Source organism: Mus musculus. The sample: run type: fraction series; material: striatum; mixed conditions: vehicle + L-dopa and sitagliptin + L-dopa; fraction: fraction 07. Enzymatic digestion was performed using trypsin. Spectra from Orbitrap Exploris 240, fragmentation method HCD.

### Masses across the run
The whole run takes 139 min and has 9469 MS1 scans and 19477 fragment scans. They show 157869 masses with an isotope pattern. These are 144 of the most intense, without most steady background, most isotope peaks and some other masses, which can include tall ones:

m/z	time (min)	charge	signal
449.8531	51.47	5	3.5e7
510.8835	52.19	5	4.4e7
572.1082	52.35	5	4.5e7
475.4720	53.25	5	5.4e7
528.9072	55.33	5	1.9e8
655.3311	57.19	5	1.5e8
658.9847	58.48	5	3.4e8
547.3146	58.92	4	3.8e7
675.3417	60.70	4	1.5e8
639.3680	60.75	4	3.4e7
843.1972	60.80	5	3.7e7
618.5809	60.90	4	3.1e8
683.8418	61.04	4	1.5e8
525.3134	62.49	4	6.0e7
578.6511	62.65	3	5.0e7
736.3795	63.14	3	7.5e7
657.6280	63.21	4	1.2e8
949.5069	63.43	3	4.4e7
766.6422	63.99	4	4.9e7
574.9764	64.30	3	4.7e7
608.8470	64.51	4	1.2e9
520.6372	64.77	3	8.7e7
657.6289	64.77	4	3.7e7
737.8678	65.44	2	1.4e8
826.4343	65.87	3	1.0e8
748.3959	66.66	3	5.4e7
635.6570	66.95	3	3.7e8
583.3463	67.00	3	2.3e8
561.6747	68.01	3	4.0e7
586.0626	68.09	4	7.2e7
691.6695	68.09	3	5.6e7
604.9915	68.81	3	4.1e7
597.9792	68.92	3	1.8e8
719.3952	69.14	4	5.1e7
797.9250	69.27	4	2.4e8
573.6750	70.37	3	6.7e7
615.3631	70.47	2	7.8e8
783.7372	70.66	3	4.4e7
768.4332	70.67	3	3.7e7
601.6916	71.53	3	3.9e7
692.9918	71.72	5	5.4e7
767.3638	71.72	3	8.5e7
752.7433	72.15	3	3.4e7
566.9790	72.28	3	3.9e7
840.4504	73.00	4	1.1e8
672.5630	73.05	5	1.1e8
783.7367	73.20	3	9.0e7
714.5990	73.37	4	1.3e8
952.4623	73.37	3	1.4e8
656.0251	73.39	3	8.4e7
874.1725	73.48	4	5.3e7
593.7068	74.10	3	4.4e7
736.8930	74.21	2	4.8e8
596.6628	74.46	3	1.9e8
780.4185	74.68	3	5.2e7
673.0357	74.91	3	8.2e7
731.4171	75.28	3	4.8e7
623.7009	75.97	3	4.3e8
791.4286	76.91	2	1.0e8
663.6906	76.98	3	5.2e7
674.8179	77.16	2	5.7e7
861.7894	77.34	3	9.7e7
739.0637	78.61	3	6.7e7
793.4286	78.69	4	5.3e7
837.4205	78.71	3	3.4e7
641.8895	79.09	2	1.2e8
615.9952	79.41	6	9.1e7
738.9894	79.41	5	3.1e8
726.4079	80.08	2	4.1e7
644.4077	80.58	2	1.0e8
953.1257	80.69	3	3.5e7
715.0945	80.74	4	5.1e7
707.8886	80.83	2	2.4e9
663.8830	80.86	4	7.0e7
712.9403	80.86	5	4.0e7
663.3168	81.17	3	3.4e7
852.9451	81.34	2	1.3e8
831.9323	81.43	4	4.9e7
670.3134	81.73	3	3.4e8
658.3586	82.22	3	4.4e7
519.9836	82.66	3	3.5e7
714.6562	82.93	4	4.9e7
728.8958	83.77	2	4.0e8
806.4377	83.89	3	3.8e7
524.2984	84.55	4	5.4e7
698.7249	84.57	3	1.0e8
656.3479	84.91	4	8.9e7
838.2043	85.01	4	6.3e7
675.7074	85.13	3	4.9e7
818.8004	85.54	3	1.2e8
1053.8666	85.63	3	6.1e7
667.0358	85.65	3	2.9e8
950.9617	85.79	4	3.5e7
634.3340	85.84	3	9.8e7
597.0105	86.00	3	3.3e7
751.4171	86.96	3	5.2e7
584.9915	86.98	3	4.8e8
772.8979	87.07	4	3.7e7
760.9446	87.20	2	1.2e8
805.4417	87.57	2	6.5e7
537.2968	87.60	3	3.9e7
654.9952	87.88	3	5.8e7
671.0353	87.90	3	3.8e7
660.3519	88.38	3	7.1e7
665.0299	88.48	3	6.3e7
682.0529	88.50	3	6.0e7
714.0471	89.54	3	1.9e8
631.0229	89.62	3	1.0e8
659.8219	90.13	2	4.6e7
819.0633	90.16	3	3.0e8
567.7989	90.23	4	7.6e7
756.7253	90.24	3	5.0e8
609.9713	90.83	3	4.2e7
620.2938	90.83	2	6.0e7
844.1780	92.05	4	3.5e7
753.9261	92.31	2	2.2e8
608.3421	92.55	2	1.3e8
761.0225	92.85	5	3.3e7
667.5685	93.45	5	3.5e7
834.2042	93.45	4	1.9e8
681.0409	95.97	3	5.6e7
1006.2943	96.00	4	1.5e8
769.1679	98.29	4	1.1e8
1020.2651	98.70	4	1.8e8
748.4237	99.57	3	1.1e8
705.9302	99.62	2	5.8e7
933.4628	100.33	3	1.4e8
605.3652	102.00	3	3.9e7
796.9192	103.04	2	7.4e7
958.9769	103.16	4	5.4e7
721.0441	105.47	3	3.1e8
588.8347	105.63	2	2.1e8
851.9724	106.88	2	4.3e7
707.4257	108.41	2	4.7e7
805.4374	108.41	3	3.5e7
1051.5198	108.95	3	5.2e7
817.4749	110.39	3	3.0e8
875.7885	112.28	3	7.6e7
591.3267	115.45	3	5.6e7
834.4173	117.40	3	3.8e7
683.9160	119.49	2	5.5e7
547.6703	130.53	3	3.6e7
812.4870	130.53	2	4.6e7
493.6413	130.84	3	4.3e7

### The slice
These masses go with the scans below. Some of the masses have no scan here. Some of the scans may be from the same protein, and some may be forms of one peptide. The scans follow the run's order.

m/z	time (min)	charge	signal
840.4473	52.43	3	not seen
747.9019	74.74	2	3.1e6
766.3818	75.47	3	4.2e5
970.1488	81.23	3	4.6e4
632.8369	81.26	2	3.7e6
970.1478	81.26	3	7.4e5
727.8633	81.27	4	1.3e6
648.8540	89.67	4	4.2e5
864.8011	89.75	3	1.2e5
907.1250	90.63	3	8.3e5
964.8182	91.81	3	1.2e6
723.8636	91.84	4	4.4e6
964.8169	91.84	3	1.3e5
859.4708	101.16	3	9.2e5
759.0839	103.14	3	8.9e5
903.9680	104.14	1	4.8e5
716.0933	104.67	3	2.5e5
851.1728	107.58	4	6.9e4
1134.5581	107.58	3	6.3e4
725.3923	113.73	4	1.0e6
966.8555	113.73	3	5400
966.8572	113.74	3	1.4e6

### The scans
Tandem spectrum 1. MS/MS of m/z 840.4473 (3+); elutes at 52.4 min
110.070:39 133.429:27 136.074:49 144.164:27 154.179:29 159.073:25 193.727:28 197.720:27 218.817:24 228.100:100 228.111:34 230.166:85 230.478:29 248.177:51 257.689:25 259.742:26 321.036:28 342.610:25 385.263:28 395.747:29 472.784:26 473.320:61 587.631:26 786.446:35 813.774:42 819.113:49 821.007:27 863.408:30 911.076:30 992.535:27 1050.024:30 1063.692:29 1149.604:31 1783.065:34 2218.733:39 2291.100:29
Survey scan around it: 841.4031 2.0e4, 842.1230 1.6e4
Peak labels: -
Top candidate: no reliable match

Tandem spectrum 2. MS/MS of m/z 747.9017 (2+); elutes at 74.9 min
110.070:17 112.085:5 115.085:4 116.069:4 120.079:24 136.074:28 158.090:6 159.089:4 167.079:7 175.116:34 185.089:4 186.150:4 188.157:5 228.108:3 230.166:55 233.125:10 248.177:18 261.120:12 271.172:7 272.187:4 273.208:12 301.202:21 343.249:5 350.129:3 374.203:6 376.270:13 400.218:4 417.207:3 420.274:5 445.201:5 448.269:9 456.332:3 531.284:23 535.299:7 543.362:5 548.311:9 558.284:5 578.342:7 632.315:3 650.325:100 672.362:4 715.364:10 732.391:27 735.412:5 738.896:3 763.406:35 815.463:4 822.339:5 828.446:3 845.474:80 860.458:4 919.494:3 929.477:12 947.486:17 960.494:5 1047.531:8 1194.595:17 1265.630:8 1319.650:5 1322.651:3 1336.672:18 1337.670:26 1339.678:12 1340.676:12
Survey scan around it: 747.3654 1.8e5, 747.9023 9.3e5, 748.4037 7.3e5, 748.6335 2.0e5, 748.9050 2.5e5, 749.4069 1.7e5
Peak labels: 175.12 y1 +R, 548.31 y4 +PYL, 732.39 y6 +PS, 845.47 y7 +I, 960.49 y8 +D, 1047.53 y9 +S, 1194.60 y10 +F, 301.20 b1 +(tmt)-A, 448.27 b2 +F, 535.30 b3 +S, 650.33 b4 +D, 763.41 b5 +I, 860.46 b6 +P, 947.49 b7 +S, 158.09 y1-NH3, 271.17 y2-NH3, 531.28 y4-NH3, 715.36 y6-NH3, 828.45 y7-NH3, 632.32 b4-H2O, 929.48 b7-H2O, 273.21 a1, 420.27 a2, 735.41 a5, 919.49 a7, 738.90 precursor-H2O²⁺, 167.08 int(PS-H2O), 185.09 int(PS), 233.13 int(PY-CO), 261.12 int(PY), 350.13 int(FSD), 374.20 int(PYL), 445.20 int(PSPY), 558.28 int(PSPYL), 112.09 imm(R-NH3), 120.08 imm(F), 136.07 imm(Y), 230.17 cleaved tag
Top candidate: (tmt)-AFSDIPSPYLR [confident]
Source protein: Glucose-fructose oxidoreductase domain-containing protein 1 (Gfod1, Q3UHD2)

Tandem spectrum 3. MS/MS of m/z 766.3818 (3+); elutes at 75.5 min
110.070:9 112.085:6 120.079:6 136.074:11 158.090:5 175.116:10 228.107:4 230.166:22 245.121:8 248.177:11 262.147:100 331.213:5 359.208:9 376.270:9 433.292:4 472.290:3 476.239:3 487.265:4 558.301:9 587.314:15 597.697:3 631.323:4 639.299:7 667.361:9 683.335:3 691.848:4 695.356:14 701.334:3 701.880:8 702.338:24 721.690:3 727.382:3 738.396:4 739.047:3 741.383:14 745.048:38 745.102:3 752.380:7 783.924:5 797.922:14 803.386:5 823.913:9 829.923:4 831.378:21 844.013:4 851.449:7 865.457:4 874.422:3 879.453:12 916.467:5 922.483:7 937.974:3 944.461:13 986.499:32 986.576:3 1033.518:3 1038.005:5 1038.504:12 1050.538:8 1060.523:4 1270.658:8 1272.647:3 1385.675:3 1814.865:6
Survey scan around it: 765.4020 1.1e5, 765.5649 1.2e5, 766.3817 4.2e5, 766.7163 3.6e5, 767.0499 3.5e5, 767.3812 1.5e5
Peak labels: 175.12 y1 +R, 262.15 y2 +S, 476.24 y4 +VD, 639.30 y5 +Y, 752.38 y6 +L, 851.45 y7 +V, 922.48 y8 +A, 1050.54 y9 +Q, 359.21 b1 +(tmt)-E, 472.29 b2 +L, 587.31 b3 +D, 702.34 b4 +D, 831.38 b5 +E, 944.46 b6 +L, 829.92 b12²⁺, 158.09 y1-NH3, 245.12 y2-NH3, 1033.52 y9-NH3, 331.21 a1, 803.39 a5, 916.47 a6, 745.05 precursor-CH4SO³⁺, 112.09 imm(R-NH3), 136.07 imm(Y), 230.17 cleaved tag
Top candidate: (tmt)-ELDDELM(ox)RQAVLYVDSR [confident]
Source protein: Ketimine reductase mu-crystallin (Crym, O54983)

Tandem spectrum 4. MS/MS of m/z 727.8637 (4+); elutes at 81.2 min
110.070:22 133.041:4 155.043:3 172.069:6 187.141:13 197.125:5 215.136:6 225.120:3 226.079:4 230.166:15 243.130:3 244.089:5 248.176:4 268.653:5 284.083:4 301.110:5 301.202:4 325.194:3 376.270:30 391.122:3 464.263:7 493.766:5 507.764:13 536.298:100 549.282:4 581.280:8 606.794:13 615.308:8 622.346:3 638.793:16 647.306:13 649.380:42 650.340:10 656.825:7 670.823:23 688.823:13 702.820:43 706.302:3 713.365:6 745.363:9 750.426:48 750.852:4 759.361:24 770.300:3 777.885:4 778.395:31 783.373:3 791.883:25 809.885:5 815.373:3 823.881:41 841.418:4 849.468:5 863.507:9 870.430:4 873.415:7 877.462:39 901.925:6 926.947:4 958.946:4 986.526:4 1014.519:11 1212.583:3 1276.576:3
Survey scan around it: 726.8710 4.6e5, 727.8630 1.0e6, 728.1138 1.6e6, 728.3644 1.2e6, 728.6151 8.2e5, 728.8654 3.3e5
Peak labels: 376.27 y1 +K(tmt), 536.30 y2 +C(cam), 268.65 y2²⁺, 649.38 y3 +L, 325.19 y3²⁺, 750.43 y4 +T, 863.51 y5 +L, 301.20 b1 +(tmt)-A, 464.26 b2 +Y, 650.34 b3 +W, 778.40 b4 +Q, 877.46 b5 +V, 1014.52 b6 +H, 507.76 b6²⁺, 581.28 b7²⁺ +M(ox), 1276.58 b8 +D, 638.79 b8²⁺, 702.82 b9²⁺ +Q, 759.36 b10²⁺ +L, 823.88 b11²⁺ +E, 873.42 b12²⁺ +V, 901.93 b13²⁺ +G, 958.95 b14²⁺ +N, 1212.58 b8-CH4SO, 750.85 b10-NH3²⁺, 815.37 b11-NH3²⁺, 622.35 a3, 849.47 a5, 986.53 a6, 172.07 int(GN), 187.14 int(LT-CO), 197.13 int(LT-H2O), 215.14 int(LT), 225.12 int(LE-H2O), 243.13 int(LE), 244.09 int(DQ), 301.11 int(GNE), 391.12 int(M(ox)DQ), 110.07 imm(H), 133.04 imm(C(cam)), 230.17 cleaved tag
Top candidate: (tmt)-AYWQVHM(ox)DQLEVGNELTLC(cam)K(tmt) [confident]
Source protein: Cathepsin D (Ctsd, P18242)

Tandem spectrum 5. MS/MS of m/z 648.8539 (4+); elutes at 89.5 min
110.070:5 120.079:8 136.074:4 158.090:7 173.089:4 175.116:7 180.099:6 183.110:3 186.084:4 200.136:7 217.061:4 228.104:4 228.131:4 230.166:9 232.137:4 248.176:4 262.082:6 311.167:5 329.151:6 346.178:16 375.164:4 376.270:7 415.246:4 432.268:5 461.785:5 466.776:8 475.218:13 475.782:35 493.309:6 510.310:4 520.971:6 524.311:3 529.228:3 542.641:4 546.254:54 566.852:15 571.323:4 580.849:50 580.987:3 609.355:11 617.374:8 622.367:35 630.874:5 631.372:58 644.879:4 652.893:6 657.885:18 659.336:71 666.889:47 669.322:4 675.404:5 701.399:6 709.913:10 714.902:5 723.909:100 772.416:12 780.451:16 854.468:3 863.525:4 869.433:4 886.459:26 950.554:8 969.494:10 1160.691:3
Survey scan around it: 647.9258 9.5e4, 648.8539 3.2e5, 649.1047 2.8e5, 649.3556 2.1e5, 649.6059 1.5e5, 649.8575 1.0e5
Peak labels: 175.12 y1 +R, 232.14 y2 +G, 346.18 y3 +N, 475.22 y4 +E, 546.25 y5 +A, 659.34 y6 +L, 772.42 y7 +L, 886.46 y8 +N, 863.53 b3 +(tmt)-EK(tmt)F, 432.27 b3²⁺, 950.55 b4 +S, 475.78 b4²⁺, 524.31 b5²⁺ +P, 1160.69 b6 +L, 580.85 b6²⁺, 631.37 b7²⁺ +T, 666.89 b8²⁺ +A, 723.91 b9²⁺ +N, 780.45 b10²⁺ +L, 158.09 y1-NH3, 329.15 y3-NH3, 529.23 y5-NH3, 869.43 y8-NH3, 969.49 y9-CH4SO, 466.78 b4-H2O²⁺, 622.37 b7-H2O²⁺, 657.89 b8-H2O²⁺, 714.90 b9-H2O²⁺, 173.09 int(TA), 186.08 int(AN), 200.14 int(NL-CO), 228.13 int(NL), 262.08 int(M(ox)N), 375.16 int(NLM(ox)), 120.08 imm(F), 230.17 cleaved tag
Top candidate: (tmt)-EK(tmt)FSPLTANLM(ox)NLLAENGR [confident]
Source protein: ATP synthase peripheral stalk subunit OSCP, mitochondrial (Atp5po, Q9DB20)

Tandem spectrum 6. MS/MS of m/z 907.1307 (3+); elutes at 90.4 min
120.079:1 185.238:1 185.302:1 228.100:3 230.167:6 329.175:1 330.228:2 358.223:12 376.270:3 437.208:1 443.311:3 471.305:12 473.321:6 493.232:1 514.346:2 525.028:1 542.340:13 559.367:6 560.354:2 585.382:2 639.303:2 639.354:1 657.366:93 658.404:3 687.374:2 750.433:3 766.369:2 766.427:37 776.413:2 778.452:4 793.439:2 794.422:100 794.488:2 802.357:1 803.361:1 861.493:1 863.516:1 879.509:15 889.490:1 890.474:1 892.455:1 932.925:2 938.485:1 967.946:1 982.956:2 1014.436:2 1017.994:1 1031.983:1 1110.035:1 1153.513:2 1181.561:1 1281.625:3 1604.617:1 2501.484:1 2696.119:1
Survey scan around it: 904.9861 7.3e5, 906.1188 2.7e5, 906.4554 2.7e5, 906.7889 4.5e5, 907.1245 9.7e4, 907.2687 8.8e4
Peak labels: -
Top candidate: unknown

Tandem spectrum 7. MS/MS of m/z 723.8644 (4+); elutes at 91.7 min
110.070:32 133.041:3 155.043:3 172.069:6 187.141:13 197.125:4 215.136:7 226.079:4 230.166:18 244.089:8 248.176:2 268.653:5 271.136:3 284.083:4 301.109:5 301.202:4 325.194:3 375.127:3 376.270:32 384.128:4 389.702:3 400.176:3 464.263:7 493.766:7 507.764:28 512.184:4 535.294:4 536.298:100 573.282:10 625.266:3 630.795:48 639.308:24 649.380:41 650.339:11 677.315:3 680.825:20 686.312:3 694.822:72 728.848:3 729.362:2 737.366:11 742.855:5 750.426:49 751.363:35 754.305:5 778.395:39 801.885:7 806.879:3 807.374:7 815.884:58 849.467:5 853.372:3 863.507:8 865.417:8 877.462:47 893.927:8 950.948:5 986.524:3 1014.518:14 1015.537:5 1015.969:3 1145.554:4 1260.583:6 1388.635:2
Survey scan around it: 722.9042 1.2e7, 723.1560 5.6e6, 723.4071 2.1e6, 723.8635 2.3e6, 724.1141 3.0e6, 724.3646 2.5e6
Relative to scan 4, this peptide measures about 16.00 Da lighter. The peaks in common include that scan's b6²⁺, y1, y2, y2²⁺, y3, y3²⁺, y4 and y5. Shifted by that mass, divided by the ion's charge: that scan's b7²⁺ to 573.28, b8 to 1260.58, b8²⁺ to 630.80, b9²⁺ to 694.82, b10²⁺ to 751.36.
Peak labels: 376.27 y1 +K(tmt), 536.30 y2 +C(cam), 268.65 y2²⁺, 649.38 y3 +L, 325.19 y3²⁺, 750.43 y4 +T, 863.51 y5 +L, 301.20 b1 +(tmt)-A, 464.26 b2 +Y, 650.34 b3 +W, 778.40 b4 +Q, 877.46 b5 +V, 1014.52 b6 +H, 507.76 b6²⁺, 1145.55 b7 +M, 573.28 b7²⁺, 1260.58 b8 +D, 630.80 b8²⁺, 1388.64 b9 +Q, 694.82 b9²⁺, 751.36 b10²⁺ +L, 815.88 b11²⁺ +E, 865.42 b12²⁺ +V, 893.93 b13²⁺ +G, 950.95 b14²⁺ +N, 686.31 b9-NH3²⁺, 742.86 b10-NH3²⁺, 806.88 b11-H2O²⁺, 807.37 b11-NH3²⁺, 849.47 a5, 986.52 a6, 172.07 int(GN), 187.14 int(LT-CO), 197.13 int(LT-H2O), 215.14 int(LT), 244.09 int(DQ), 271.14 int(VGN), 301.11 int(GNE), 375.13 int(MDQ), 384.13 int(HMD), 400.18 int(EVGN), 512.18 int(HMDQ), 110.07 imm(H), 133.04 imm(C(cam)), 230.17 cleaved tag
Top candidate: (tmt)-AYWQVHMDQLEVGNELTLC(cam)K(tmt) [confident]
Source protein: Cathepsin D (Ctsd, P18242)

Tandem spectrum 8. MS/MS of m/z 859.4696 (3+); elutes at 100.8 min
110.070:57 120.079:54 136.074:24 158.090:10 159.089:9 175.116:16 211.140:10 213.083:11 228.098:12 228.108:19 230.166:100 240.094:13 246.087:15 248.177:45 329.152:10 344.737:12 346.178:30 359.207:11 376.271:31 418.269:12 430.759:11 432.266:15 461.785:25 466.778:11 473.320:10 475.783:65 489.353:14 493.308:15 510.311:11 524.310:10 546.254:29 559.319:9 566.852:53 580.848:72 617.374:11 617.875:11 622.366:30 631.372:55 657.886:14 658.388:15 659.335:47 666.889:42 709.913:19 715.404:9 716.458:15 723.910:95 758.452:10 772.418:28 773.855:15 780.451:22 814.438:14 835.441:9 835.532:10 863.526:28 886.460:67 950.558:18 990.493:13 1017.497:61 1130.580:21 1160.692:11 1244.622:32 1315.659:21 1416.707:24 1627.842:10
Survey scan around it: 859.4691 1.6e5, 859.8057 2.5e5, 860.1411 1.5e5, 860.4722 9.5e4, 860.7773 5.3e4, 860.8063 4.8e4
Against scan 5, the neutral mass is about 16.00 Da lighter. The peaks in common include scan 5's b9²⁺, b10²⁺, y1, y3, y5, y6, y7 and y8.
Peak labels: 175.12 y1 +R, 346.18 y3 +NG, 546.25 y5 +AE, 659.34 y6 +L, 772.42 y7 +L, 886.46 y8 +N, 1017.50 y9 +M, 1130.58 y10 +L, 1244.62 y11 +N, 1315.66 y12 +A, 1416.71 y13 +T, 359.21 b1 +(tmt)-E, 716.46 b2 +K(tmt), 863.53 b3 +F, 432.27 b3²⁺, 950.56 b4 +S, 475.78 b4²⁺, 524.31 b5²⁺ +P, 1160.69 b6 +L, 580.85 b6²⁺, 631.37 b7²⁺ +T, 666.89 b8²⁺ +A, 723.91 b9²⁺ +N, 780.45 b10²⁺ +L, 158.09 y1-NH3, 329.15 y3-NH3, 466.78 b4-H2O²⁺, 622.37 b7-H2O²⁺, 657.89 b8-H2O²⁺, 715.40 b9-NH3²⁺, 835.53 a3, 211.14 int(PL), 246.09 int(MN), 120.08 imm(F), 230.17 cleaved tag, 658.39 b8-H2O²⁺ M+1
Top candidate: (tmt)-EK(tmt)FSPLTANLMNLLAENGR [confident]
Source protein: ATP synthase peripheral stalk subunit OSCP, mitochondrial (Atp5po, Q9DB20)

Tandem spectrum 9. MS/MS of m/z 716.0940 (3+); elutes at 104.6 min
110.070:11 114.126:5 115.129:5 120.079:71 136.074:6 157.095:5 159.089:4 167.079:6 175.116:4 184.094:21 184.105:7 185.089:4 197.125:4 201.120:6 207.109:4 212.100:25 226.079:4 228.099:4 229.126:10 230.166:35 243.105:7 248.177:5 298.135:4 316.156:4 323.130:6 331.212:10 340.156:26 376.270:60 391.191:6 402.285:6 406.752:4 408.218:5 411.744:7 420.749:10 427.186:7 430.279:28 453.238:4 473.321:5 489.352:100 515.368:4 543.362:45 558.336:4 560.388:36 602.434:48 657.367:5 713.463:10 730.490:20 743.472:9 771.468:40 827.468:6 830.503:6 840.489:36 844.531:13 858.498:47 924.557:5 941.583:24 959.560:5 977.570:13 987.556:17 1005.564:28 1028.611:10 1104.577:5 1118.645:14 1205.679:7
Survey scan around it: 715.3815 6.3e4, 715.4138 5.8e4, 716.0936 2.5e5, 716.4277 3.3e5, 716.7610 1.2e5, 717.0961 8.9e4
Peak labels: 376.27 y1 +K(tmt), 489.35 y2 +L, 602.43 y3 +I, 730.49 y4 +Q, 844.53 y5 +N, 941.58 y6 +P, 1028.61 y7 +S, 331.21 b1 +(tmt)-T, 430.28 b2 +V, 543.36 b3 +L, 771.47 b4 +K(succ), 858.50 b5 +S, 1005.56 b6 +F, 1118.65 b7 +L, 1205.68 b8 +S, 713.46 y4-NH3, 924.56 y6-NH3, 840.49 b5-H2O, 420.75 b5-H2O²⁺, 987.56 b6-H2O, 402.29 a2, 515.37 a3, 743.47 a4, 830.50 a5, 977.57 a6, 157.10 int(SP-CO), 167.08 int(SP-H2O), 184.11 int(PN-CO), 185.09 int(SP), 201.12 int(LS), 212.10 int(PN), 243.11 int(NQ), 340.16 int(PNQ), 427.19 int(SPNQ), 453.24 int(PNQI), 120.08 imm(F), 230.17 cleaved tag
Top candidate: (tmt)-TVLK(succ)SFLSPNQILK(tmt) [fairly confident]
Source protein: ATP synthase peripheral stalk subunit OSCP, mitochondrial (Atp5po, Q9DB20)

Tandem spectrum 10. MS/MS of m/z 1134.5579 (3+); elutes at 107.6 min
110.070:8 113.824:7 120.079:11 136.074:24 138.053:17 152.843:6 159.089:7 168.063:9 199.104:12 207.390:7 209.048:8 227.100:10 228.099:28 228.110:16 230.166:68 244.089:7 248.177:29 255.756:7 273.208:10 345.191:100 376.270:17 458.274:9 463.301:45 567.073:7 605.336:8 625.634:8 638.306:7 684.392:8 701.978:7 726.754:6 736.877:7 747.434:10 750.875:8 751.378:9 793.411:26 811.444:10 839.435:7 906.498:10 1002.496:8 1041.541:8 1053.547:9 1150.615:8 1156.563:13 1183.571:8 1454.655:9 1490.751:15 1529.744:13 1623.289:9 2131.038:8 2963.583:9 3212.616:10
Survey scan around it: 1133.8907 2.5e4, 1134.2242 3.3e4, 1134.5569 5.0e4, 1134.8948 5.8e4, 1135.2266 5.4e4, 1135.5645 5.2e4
Peak labels: 376.27 y1 +K(tmt), 463.30 y2 +S, 793.41 y6, 906.50 y7 +L, 1150.62 y9 +LM, 1490.75 y13, 345.19 b1 +(tmt)-N(deam), 458.27 b2 +I, 605.34 b3 +F, 839.44 b5 +SF, 1002.50 b6 +Y, 750.88 b10²⁺, 736.88 y13-H2O²⁺, 811.44 a5, 199.10 int(PE-CO), 227.10 int(PE), 244.09 int(GGE), 120.08 imm(F), 136.07 imm(Y), 230.17 cleaved tag, 751.38 b10²⁺ M+1
Top candidate: (tmt)-N(deam)IFSFYLNRDPEGQPGGELMLGGTDSK(tmt) [fairly confident]
Source protein: Cathepsin D (Ctsd, P18242)

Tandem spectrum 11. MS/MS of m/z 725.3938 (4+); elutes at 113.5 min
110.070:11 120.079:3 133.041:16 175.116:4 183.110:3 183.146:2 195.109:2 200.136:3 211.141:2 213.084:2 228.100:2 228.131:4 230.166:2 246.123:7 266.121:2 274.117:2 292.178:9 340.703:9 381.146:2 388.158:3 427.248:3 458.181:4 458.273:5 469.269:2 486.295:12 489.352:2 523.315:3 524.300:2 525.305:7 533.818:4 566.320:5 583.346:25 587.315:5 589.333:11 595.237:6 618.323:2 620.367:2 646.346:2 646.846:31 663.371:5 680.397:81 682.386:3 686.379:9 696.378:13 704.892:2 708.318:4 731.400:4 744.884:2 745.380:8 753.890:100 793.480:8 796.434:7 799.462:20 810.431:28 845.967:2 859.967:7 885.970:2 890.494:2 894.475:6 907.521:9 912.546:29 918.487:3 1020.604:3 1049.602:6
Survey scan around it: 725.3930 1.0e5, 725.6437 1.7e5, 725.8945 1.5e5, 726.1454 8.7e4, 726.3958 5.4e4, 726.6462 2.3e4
Peak labels: 175.12 y1 +R, 486.30 y4 +PLT, 583.35 y5 +P, 292.18 y5²⁺, 680.40 y6 +P, 340.70 y6²⁺, 793.48 y7 +L, 907.52 y8 +N, 1020.60 y9 +I, 458.27 b2 +(tmt)-ID, 587.32 b3 +E, 686.38 b4 +V, 799.46 b5 +L, 912.55 b6 +L, 1049.60 b7 +H, 525.31 b7²⁺, 589.33 b8²⁺ +Q, 646.85 b9²⁺ +D, 696.38 b10²⁺ +V, 753.89 b11²⁺ +D, 810.43 b12²⁺ +L, 859.97 b13²⁺ +V, 469.27 y4-NH3, 566.32 y5-NH3, 663.37 y6-NH3, 890.49 y8-NH3, 744.88 b11-H2O²⁺, 745.38 b11-NH3²⁺, 183.15 int(LP-CO), 195.11 int(PP), 200.14 int(IN-CO), 211.14 int(LP), 228.13 int(IN), 246.12 int(C(cam)I-CO), 266.12 int(HQ), 274.12 int(C(cam)I), 381.15 int(HQD), 388.16 int(C(cam)IN), 427.25 int(VDLV), 458.18 int(QDVD), 110.07 imm(H), 133.04 imm(C(cam)), 230.17 cleaved tag
Top candidate: (tmt)-IDEVLLHQDVDLVC(cam)INLPPPLTR [confident]
Source protein: Glucose-fructose oxidoreductase domain-containing protein 1 (Gfod1, Q3UHD2)

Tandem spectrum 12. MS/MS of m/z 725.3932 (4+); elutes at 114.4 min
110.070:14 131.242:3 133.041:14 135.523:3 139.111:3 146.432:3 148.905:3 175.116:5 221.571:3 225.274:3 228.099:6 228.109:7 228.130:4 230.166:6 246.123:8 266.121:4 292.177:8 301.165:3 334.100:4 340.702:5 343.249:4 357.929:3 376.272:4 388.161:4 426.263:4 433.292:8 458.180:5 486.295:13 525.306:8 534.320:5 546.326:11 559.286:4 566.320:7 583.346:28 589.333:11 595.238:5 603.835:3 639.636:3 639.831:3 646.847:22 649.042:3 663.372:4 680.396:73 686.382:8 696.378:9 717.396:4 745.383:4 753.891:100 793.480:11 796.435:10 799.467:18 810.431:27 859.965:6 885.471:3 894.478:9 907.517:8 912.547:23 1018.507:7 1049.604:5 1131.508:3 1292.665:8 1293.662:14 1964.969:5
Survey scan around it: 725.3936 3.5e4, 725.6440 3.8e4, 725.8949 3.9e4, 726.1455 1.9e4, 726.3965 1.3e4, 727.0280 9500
The same precursor as scan 11. Shared peaks include that scan's y1, y4, y5, y5²⁺, y6, y6²⁺, y7 and y8.
Peak labels: 175.12 y1 +R, 486.30 y4 +PLT, 583.35 y5 +P, 292.18 y5²⁺, 680.40 y6 +P, 340.70 y6²⁺, 793.48 y7 +L, 907.52 y8 +N, 639.83 y22⁴⁺, 343.25 b1 +(tmt)-I, 686.38 b4 +DEV, 799.47 b5 +L, 912.55 b6 +L, 1049.60 b7 +H, 525.31 b7²⁺, 589.33 b8²⁺ +Q, 646.85 b9²⁺ +D, 696.38 b10²⁺ +V, 753.89 b11²⁺ +D, 810.43 b12²⁺ +L, 859.97 b13²⁺ +V, 566.32 y5-NH3, 663.37 y6-NH3, 745.38 b11-NH3²⁺, 228.13 int(IN), 266.12 int(HQ), 388.16 int(C(cam)IN), 458.18 int(QDVD), 110.07 imm(H), 133.04 imm(C(cam)), 230.17 cleaved tag
Top candidate: (tmt)-IDEVLLHQDVDLVC(cam)INLPPPLTR [confident]
Source protein: Glucose-fructose oxidoreductase domain-containing protein 1 (Gfod1, Q3UHD2)

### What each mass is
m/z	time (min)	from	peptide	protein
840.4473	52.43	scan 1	unlabelled	-
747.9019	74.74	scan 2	(tmt)-AFSDIPSPYLR	Gfod1
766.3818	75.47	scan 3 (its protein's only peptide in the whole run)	(tmt)-ELDDELM(ox)RQAVLYVDSR	Crym (rests on one peptide)
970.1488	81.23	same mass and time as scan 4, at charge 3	(tmt)-AYWQVHM(ox)DQLEVGNELTLC(cam)K(tmt)	Ctsd
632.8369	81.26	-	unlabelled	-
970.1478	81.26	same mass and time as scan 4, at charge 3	(tmt)-AYWQVHM(ox)DQLEVGNELTLC(cam)K(tmt)	Ctsd
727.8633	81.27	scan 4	(tmt)-AYWQVHM(ox)DQLEVGNELTLC(cam)K(tmt)	Ctsd
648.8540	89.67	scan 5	(tmt)-EK(tmt)FSPLTANLM(ox)NLLAENGR	Atp5po
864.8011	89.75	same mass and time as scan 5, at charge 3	(tmt)-EK(tmt)FSPLTANLM(ox)NLLAENGR	Atp5po
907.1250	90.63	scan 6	unlabelled	-
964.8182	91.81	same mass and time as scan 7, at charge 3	(tmt)-AYWQVHMDQLEVGNELTLC(cam)K(tmt)	Ctsd
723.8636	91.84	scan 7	(tmt)-AYWQVHMDQLEVGNELTLC(cam)K(tmt)	Ctsd
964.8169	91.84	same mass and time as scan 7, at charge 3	(tmt)-AYWQVHMDQLEVGNELTLC(cam)K(tmt)	Ctsd
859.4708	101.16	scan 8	(tmt)-EK(tmt)FSPLTANLMNLLAENGR	Atp5po
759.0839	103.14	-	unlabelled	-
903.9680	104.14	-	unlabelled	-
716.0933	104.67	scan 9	(tmt)-TVLK(succ)SFLSPNQILK(tmt)	Atp5po
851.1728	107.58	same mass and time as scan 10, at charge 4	(tmt)-N(deam)IFSFYLNRDPEGQPGGELMLGGTDSK(tmt)	Ctsd
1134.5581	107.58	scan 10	(tmt)-N(deam)IFSFYLNRDPEGQPGGELMLGGTDSK(tmt)	Ctsd
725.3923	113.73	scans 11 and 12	(tmt)-IDEVLLHQDVDLVC(cam)INLPPPLTR	Gfod1
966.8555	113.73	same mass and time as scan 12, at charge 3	(tmt)-IDEVLLHQDVDLVC(cam)INLPPPLTR	Gfod1
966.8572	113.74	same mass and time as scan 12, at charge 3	(tmt)-IDEVLLHQDVDLVC(cam)INLPPPLTR	Gfod1

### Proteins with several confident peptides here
- Scans 2, 11 and 12: 2 peptides of Glucose-fructose oxidoreductase domain-containing protein 1 (Gfod1, Q3UHD2). These scans cover residues 55-77 and 294-304 of its 390 residues.
- Scans 4, 7 and 10: 2 peptides of Cathepsin D (Ctsd, P18242). These scans cover residues 225-251 and 266-285 of its 410 residues.
- Scans 5, 8 and 9: 2 peptides of ATP synthase peripheral stalk subunit OSCP, mitochondrial (Atp5po, Q9DB20). These scans cover residues 99-117 and 159-172 of its 213 residues.